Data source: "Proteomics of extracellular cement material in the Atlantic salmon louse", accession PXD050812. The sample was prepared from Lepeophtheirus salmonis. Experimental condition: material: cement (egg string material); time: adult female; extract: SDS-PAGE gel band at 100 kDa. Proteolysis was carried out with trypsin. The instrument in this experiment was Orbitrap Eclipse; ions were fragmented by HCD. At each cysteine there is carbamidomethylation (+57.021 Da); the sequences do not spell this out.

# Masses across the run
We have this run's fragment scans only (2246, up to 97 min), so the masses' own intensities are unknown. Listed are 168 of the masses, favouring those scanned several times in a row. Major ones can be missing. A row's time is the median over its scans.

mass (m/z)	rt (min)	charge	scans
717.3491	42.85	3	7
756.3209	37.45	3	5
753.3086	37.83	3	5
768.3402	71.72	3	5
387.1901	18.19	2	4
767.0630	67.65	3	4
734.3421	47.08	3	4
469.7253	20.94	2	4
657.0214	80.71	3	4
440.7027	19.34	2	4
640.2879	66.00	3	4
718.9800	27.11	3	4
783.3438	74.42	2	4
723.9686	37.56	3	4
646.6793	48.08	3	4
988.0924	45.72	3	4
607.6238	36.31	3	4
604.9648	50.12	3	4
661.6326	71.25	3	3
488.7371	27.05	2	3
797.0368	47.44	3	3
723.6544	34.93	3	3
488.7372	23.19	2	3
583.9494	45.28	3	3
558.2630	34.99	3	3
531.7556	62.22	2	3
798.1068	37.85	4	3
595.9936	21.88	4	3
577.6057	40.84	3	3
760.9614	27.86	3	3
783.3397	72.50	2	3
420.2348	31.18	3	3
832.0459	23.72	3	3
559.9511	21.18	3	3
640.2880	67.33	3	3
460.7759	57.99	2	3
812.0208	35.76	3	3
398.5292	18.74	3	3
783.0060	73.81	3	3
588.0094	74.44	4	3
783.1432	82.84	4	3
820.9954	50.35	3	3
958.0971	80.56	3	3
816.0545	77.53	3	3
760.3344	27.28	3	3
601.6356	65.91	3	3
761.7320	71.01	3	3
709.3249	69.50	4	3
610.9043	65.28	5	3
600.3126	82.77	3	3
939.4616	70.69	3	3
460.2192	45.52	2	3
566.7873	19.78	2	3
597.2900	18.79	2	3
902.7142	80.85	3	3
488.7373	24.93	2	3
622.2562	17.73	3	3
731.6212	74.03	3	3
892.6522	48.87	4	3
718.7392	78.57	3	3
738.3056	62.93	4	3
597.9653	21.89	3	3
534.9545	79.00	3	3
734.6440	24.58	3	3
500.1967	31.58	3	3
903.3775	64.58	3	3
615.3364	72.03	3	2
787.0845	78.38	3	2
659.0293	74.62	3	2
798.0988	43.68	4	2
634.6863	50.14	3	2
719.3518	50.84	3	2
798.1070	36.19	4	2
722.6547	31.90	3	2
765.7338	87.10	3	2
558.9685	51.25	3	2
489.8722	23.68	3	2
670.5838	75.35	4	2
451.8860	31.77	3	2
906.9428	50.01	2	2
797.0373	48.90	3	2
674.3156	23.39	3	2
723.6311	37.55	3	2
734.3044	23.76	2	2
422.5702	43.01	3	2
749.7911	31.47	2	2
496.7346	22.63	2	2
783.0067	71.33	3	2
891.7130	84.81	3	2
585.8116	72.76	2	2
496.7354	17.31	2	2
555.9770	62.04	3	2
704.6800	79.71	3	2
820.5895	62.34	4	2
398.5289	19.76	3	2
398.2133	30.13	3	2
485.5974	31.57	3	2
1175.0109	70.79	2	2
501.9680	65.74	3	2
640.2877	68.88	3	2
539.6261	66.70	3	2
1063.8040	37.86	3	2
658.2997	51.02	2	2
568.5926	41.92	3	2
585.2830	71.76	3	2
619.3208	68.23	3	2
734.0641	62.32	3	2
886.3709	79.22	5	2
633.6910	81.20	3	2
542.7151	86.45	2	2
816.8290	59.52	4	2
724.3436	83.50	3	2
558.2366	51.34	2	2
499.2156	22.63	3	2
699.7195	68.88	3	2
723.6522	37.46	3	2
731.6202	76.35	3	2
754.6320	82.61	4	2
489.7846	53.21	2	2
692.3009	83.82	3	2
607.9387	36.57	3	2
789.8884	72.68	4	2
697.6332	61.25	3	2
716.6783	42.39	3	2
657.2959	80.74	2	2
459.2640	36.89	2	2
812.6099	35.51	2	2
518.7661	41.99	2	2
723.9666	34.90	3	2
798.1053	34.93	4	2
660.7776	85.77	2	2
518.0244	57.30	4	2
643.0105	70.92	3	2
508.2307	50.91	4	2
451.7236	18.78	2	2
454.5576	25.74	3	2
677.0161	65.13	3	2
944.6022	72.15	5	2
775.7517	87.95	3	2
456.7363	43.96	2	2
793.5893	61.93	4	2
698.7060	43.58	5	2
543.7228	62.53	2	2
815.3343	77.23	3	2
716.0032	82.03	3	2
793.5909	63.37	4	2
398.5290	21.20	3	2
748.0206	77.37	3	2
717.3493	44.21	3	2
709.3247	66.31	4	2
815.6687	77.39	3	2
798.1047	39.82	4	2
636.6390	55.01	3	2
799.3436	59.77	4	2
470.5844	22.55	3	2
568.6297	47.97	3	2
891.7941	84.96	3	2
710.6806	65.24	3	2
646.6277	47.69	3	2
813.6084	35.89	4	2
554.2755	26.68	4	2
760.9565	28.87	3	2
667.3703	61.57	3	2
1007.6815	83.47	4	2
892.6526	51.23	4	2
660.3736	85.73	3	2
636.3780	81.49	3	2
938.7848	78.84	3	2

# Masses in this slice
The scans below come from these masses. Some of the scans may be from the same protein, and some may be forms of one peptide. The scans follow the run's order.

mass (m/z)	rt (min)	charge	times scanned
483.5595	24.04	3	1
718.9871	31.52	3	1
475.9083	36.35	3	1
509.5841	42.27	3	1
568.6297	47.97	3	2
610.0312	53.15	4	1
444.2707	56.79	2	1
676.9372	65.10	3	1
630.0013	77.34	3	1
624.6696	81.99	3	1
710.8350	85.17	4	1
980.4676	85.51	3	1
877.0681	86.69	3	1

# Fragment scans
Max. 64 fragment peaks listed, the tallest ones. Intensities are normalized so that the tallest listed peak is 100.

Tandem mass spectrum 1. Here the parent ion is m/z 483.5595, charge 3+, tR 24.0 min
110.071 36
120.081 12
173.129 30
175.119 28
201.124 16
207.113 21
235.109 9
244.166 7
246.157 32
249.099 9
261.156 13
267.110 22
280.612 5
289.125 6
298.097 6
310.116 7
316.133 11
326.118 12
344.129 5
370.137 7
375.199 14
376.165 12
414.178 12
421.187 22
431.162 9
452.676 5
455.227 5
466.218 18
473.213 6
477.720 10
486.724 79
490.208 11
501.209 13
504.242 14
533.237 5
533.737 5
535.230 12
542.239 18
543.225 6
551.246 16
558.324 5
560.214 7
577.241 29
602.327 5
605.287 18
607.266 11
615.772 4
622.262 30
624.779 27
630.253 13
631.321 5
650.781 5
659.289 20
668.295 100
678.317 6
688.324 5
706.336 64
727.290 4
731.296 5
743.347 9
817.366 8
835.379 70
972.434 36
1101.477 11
Best hit: LSFEHETTEEAR - almost certain, 99%
From: Putative LOC100868636 [Apis florea] (A0A0K2U537)
Peak assignments: 175.119 = y1; 246.157 = y2; 375.199 = y3; 504.242 = y4; 605.287 = y5; 706.336 = y6; 835.379 = y7; 972.434 = y8; 486.724 = y8^2; 1101.477 = y9; 551.246 = y9^2; 624.779 = y10^2; 668.295 = y11^2; 201.124 = b2; 688.324 = y6-H2O; 817.366 = y7-H2O; 477.720 = y8-H2O^2; 542.239 = y9-H2O^2; 615.772 = y10-H2O^2; 659.289 = y11-H2O^2; 173.129 = a2; 207.113 = int(SF-CO); 235.109 = int(SF); 249.099 = int(EH-H2O); 267.110 = int(EH); 414.178 = int(FEH); 501.209 = int(SFEH); 110.071 = imm. H; 120.081 = imm. F

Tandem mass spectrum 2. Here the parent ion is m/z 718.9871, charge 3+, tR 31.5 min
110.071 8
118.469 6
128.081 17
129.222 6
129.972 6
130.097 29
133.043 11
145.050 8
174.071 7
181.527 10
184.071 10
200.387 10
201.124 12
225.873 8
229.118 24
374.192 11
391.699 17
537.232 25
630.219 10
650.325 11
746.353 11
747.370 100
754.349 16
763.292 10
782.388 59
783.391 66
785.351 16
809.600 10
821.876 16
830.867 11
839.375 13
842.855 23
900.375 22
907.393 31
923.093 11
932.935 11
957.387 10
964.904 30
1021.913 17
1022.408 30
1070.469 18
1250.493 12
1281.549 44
Best hit: unknown

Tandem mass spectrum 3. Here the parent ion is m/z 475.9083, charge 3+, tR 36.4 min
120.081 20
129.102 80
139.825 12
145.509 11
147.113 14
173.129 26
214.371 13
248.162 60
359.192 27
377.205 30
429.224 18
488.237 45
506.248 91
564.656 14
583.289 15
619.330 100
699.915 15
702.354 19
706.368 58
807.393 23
Best hit: LKFDDTSLEETK - almost certain, 99%
From: ATP1B (LSAA_646, A0A7R8CDB5)
Peak assignments: 147.113 = y1; 248.162 = y2; 377.205 = y3; 506.248 = y4; 619.330 = y5; 706.368 = y6; 807.393 = b7; 129.102 = y1-H2O; 359.192 = y3-H2O; 488.237 = y4-H2O; 702.354 = b6-H2O; 120.081 = imm. F

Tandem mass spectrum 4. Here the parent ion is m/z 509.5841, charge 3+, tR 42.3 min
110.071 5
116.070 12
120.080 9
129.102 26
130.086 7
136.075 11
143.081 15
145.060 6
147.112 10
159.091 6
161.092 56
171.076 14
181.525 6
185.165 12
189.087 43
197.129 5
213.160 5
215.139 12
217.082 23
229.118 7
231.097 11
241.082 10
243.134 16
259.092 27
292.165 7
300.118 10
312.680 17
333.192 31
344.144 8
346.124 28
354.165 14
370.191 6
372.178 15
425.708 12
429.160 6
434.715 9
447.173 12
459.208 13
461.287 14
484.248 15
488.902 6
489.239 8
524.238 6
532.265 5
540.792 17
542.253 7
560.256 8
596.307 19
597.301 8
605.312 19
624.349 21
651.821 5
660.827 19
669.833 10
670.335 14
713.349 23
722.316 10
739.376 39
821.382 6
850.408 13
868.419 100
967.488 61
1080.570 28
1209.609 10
Best hit: TSEELVEDYKWK - almost certain, 99%
From: Putative LOC100868636 [Apis florea] (A0A0K2U537)
Peak assignments: 147.112 = y1; 333.192 = y2; 461.287 = y3; 624.349 = y4; 312.680 = y4^2; 739.376 = y5; 370.191 = y5^2; 868.419 = y6; 434.715 = y6^2; 967.488 = y7; 484.248 = y7^2; 1080.570 = y8; 540.792 = y8^2; 1209.609 = y9; 605.312 = y9^2; 669.833 = y10^2; 713.349 = y11^2; 189.087 = b2; 447.173 = b4; 560.256 = b5; 129.102 = y1-H2O; 130.086 = y1-NH3; 850.408 = y6-H2O; 425.708 = y6-H2O^2; 596.307 = y9-H2O^2; 660.827 = y10-H2O^2; 171.076 = b2-H2O; 300.118 = b3-H2O; 429.160 = b4-H2O; 161.092 = a2; 185.165 = int(LV-CO); 213.160 = int(LV); 215.139 = int(EL-CO); 217.082 = int(SE); 229.118 = int(VE); 231.097 = int(EE-CO); 241.082 = int(EE-H2O); 243.134 = int(EL); 259.092 = int(EE); 292.165 = int(YK); 344.144 = int(VED); 346.124 = int(SEE); 354.165 = int(EEL-H2O); 372.178 = int(EEL); 459.208 = int(SEEL); 136.075 = imm. Y; 159.091 = imm. W; 670.335 = y10^2 13C

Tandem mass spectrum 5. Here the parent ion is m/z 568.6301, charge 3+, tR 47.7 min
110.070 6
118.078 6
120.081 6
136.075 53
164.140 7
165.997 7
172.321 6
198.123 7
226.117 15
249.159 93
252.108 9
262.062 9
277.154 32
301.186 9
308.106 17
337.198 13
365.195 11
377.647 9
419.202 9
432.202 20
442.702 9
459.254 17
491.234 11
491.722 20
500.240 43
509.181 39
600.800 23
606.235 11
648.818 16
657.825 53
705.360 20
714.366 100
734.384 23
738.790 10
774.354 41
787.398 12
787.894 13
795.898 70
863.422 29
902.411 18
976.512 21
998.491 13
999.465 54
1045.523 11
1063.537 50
Best hit: IYLGGHSIEFQASGPK - almost certain, 99%
From: Putative LOC100868636 [Apis florea] (A0A0K2U537)
Peak assignments: 301.186 = y3; 459.254 = y5; 734.384 = y7; 863.422 = y8; 976.512 = y9; 1063.537 = y10; 600.800 = y11^2; 657.825 = y13^2; 714.366 = y14^2; 795.898 = y15^2; 277.154 = b2; 1045.523 = y10-H2O; 648.818 = y13-H2O^2; 705.360 = y14-H2O^2; 249.159 = a2; 252.108 = int(GGH); 365.195 = int(LGGH); 110.070 = imm. H; 120.081 = imm. F; 136.075 = imm. Y

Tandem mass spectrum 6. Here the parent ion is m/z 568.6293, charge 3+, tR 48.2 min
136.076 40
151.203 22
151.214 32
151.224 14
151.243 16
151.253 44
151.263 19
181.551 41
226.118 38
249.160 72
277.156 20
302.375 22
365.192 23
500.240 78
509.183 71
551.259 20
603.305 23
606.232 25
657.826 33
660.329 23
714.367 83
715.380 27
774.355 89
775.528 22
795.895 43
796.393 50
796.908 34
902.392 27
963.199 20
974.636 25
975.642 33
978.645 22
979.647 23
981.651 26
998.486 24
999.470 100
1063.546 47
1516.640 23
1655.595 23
Same precursor as scan 5. Shared peaks include scan 5's b2, y10, y13^2, y14^2 and y15^2.
Best hit: IYLGGHSIEFQASGPK - highly likely, 90%
From: Putative LOC100868636 [Apis florea] (A0A0K2U537)
Peak assignments: 1063.546 = y10; 657.826 = y13^2; 714.367 = y14^2; 795.895 = y15^2; 277.156 = b2; 249.160 = a2; 365.192 = int(LGGH); 136.076 = imm. Y; 796.393 = y15^2 13C

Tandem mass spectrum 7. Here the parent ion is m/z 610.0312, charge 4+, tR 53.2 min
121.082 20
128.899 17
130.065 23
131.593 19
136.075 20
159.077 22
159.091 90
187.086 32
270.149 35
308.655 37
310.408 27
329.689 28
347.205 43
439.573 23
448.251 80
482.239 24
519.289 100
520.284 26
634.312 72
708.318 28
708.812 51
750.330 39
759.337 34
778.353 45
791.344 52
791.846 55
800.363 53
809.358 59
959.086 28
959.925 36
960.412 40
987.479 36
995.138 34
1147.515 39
Best hit: GDRLPFTEACHMTTWDATTAR - highly likely, 90%
From: Putative LOC100868636 [Apis florea] (A0A0K2U537)
Peak assignments: 347.205 = y3; 448.251 = y4; 519.289 = y5; 634.312 = y6; 270.149 = b5^2; 987.479 = b9; 1147.515 = b10; 708.318 = b12^2; 809.358 = b14^2; 959.925 = b16^2; 308.655 = y6-H2O^2; 750.330 = b13-NH3^2; 800.363 = b14-H2O^2; 159.091 = imm. W

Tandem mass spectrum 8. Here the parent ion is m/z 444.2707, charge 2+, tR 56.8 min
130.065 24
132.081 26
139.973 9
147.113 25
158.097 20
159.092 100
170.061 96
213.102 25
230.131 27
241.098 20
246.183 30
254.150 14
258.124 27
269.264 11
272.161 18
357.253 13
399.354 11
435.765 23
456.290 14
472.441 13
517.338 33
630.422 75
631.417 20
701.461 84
Best hit: WALTGIVK - almost certain, 99%
From: Putative LOC100868636 [Apis florea] (A0A0K2U537)
Peak assignments: 147.113 = y1; 246.183 = y2; 517.338 = y5; 630.422 = y6; 701.461 = y7; 258.124 = b2; 230.131 = a2; 435.765 = precursor-NH3^2; 254.150 = int(LTG-H2O); 272.161 = int(LTG); 159.092 = imm. W

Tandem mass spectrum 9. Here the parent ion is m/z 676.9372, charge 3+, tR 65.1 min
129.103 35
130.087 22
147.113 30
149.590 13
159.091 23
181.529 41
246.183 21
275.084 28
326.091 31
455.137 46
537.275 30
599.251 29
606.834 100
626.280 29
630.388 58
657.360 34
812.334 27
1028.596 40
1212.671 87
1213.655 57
Best hit: no confident match

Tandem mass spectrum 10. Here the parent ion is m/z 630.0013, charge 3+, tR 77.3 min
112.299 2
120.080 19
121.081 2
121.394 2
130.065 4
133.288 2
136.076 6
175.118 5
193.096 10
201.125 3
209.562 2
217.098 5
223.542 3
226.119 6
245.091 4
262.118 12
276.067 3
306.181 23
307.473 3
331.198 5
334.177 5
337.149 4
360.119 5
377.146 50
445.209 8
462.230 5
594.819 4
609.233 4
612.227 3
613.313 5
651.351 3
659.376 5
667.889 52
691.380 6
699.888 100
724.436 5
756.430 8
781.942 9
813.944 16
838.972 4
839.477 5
Best hit: FNDIPLSLNWRPM(+15.99)LR - highly likely, 85% / something unlisted - less likely, 15%
From: Putative LOC100868636 [Apis florea] (A0A0K2U537)
Peak assignments: 175.118 = y1; 594.819 = y9^2; 699.888 = y11^2; 756.430 = y12^2; 813.944 = y13^2; 262.118 = b2; 377.146 = b3; 667.889 = y11-CH4SO^2; 691.380 = y11-NH3^2; 724.436 = y12-CH4SO^2; 781.942 = y13-CH4SO^2; 245.091 = b2-NH3; 360.119 = b3-NH3; 201.125 = int(LS); 120.080 = imm. F

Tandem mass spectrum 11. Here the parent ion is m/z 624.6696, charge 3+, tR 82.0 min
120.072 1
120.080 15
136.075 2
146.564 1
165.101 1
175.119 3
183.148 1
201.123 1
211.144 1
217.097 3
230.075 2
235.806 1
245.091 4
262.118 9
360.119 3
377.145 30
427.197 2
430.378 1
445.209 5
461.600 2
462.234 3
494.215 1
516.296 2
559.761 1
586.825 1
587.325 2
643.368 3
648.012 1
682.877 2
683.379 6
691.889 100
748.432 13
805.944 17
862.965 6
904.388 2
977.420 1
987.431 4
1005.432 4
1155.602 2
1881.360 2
Compared with scan 10, the neutral mass is about 16.00 Da lighter. Shared peaks include that scan's b2, b3 and y1. Shifted by that mass, divided by the ion's charge: that scan's y9^2 to 586.825, y11^2 to 691.889, y12^2 to 748.432, y13^2 to 805.944.
Best hit: FNDIPLSLNWRPMLR - almost certain, 99%
From: Putative LOC100868636 [Apis florea] (A0A0K2U537)
Peak assignments: 175.119 = y1; 516.296 = y4; 586.825 = y9^2; 643.368 = y10^2; 691.889 = y11^2; 748.432 = y12^2; 805.944 = y13^2; 862.965 = y14^2; 262.118 = b2; 377.145 = b3; 1155.602 = y9-NH3; 683.379 = y11-NH3^2; 245.091 = b2-NH3; 360.119 = b3-NH3; 183.148 = int(IP-CO); 201.123 = int(LS); 211.144 = int(IP); 230.075 = int(ND); 120.080 = imm. F

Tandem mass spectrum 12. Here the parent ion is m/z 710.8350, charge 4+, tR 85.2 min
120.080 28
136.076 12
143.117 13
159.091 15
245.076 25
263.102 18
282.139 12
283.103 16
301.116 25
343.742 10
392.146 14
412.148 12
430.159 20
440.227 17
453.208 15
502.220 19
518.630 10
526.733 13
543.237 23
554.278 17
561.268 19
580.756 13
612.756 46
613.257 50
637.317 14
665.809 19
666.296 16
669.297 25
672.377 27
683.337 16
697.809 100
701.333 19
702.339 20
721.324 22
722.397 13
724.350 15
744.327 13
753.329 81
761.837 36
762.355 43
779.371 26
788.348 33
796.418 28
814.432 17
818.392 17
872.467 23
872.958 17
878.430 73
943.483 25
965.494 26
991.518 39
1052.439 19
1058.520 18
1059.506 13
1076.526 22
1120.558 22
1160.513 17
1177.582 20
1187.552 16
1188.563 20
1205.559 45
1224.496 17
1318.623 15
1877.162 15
Best hit: EGGSLKEIFDELQGLGDTYSM(+15.99)NHQR - highly likely, 90%
From: Putative LOC100868636 [Apis florea] (A0A0K2U537)
Peak assignments: 554.278 = y4; 788.348 = y6; 1052.439 = y8; 526.733 = y8^2; 1224.496 = y10; 612.756 = y10^2; 669.297 = y11^2; 697.809 = y12^2; 761.837 = y13^2; 818.392 = y14^2; 701.333 = b7; 814.432 = b8; 1076.526 = b10; 1205.559 = b11; 637.317 = y5-CH4SO; 724.350 = y6-CH4SO; 1160.513 = y10-CH4SO; 580.756 = y10-CH4SO^2; 665.809 = y12-CH4SO^2; 753.329 = y13-NH3^2; 1318.623 = y23-H2O^2; 683.337 = b7-H2O; 796.418 = b8-H2O; 943.483 = b9-H2O; 1058.520 = b10-H2O; 1059.506 = b10-NH3; 1187.552 = b11-H2O; 245.076 = int(DE); 263.102 = int(FD); 392.146 = int(FDE); 120.080 = imm. F; 136.076 = imm. Y; 613.257 = y10^2 13C; 1188.563 = b11-H2O 13C

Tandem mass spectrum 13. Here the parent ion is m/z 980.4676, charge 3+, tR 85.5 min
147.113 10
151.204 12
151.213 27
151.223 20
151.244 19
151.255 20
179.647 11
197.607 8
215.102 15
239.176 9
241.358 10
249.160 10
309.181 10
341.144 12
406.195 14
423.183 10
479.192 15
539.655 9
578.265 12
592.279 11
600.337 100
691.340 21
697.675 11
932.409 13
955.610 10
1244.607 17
Best hit: IYEWVPESYNVDSIADDETIPENIK - highly likely, 90%
From: ATP1B (LSAA_646, A0A7R8CDB5)
Peak assignments: 147.113 = y1; 600.337 = y5; 1244.607 = y11; 406.195 = b3; 592.279 = b4; 691.340 = b5; 249.160 = a2; 215.102 = int(VD); 341.144 = int(PEN); 479.192 = int(YEW); 578.265 = int(YEWV)

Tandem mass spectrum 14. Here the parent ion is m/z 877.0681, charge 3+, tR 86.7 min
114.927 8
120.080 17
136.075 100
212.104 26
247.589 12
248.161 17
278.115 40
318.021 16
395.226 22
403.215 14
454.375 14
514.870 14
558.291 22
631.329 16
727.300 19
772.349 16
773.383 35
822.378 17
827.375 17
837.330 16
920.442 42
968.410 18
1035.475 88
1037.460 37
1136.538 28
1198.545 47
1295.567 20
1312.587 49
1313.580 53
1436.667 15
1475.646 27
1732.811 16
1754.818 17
Best hit: GTAGYGGYIGASVYNYDFSQYFTK - highly likely, 90%
From: Putative LOC100679659 [Nasonia vitripennis] (A0A0K2TMG8)
Peak assignments: 248.161 = y2; 395.226 = y3; 558.291 = y4; 773.383 = y6; 920.442 = y7; 1035.475 = y8; 1198.545 = y9; 1312.587 = y10; 1475.646 = y11; 1732.811 = y14; 727.300 = b8; 1295.567 = y10-NH3; 212.104 = b3-H2O; 822.378 = b9-H2O; 1037.460 = b12-H2O; 1136.538 = b13-H2O; 278.115 = int(YN); 120.080 = imm. F; 136.075 = imm. Y; 1313.580 = y10 13C

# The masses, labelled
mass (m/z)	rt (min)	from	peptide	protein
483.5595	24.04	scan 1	LSFEHETTEEAR	Putative LOC100868636 [Apis florea] (A0A0K2U537)
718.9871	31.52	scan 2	not assigned	-
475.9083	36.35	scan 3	LKFDDTSLEETK	ATP1B (A0A7R8CDB5)
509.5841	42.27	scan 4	TSEELVEDYKWK	Putative LOC100868636 [Apis florea] (A0A0K2U537)
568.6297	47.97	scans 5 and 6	IYLGGHSIEFQASGPK	Putative LOC100868636 [Apis florea] (A0A0K2U537)
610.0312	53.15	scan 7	GDRLPFTEACHMTTWDATTAR	Putative LOC100868636 [Apis florea] (A0A0K2U537)
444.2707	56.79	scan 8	WALTGIVK	Putative LOC100868636 [Apis florea] (A0A0K2U537)
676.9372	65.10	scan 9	not assigned	-
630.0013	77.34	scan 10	FNDIPLSLNWRPM(+15.99)LR	Putative LOC100868636 [Apis florea] (A0A0K2U537)
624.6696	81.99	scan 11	FNDIPLSLNWRPMLR	Putative LOC100868636 [Apis florea] (A0A0K2U537)
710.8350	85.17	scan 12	EGGSLKEIFDELQGLGDTYSM(+15.99)NHQR	Putative LOC100868636 [Apis florea] (A0A0K2U537)
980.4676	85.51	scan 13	IYEWVPESYNVDSIADDETIPENIK	ATP1B (A0A7R8CDB5)
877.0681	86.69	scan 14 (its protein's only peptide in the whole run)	GTAGYGGYIGASVYNYDFSQYFTK	Putative LOC100679659 [Nasonia vitripennis] (A0A0K2TMG8) (rests on one peptide)

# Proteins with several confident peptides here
- Scans 1, 4, 5, 6, 7, 8, 10, 11 and 12: 7 peptides of Putative LOC100868636 [Apis florea] (A0A0K2U537). These scans cover residues 747-771, 1041-1048, 1142-1153, 1178-1198, 1274-1288, 1360-1375 and 1466-1477 of its 1478 residues.
- Scans 3 and 13: 2 peptides of ATP1B (LSAA_646, A0A7R8CDB5). These scans cover residues 116-127 and 182-206 of its 349 residues.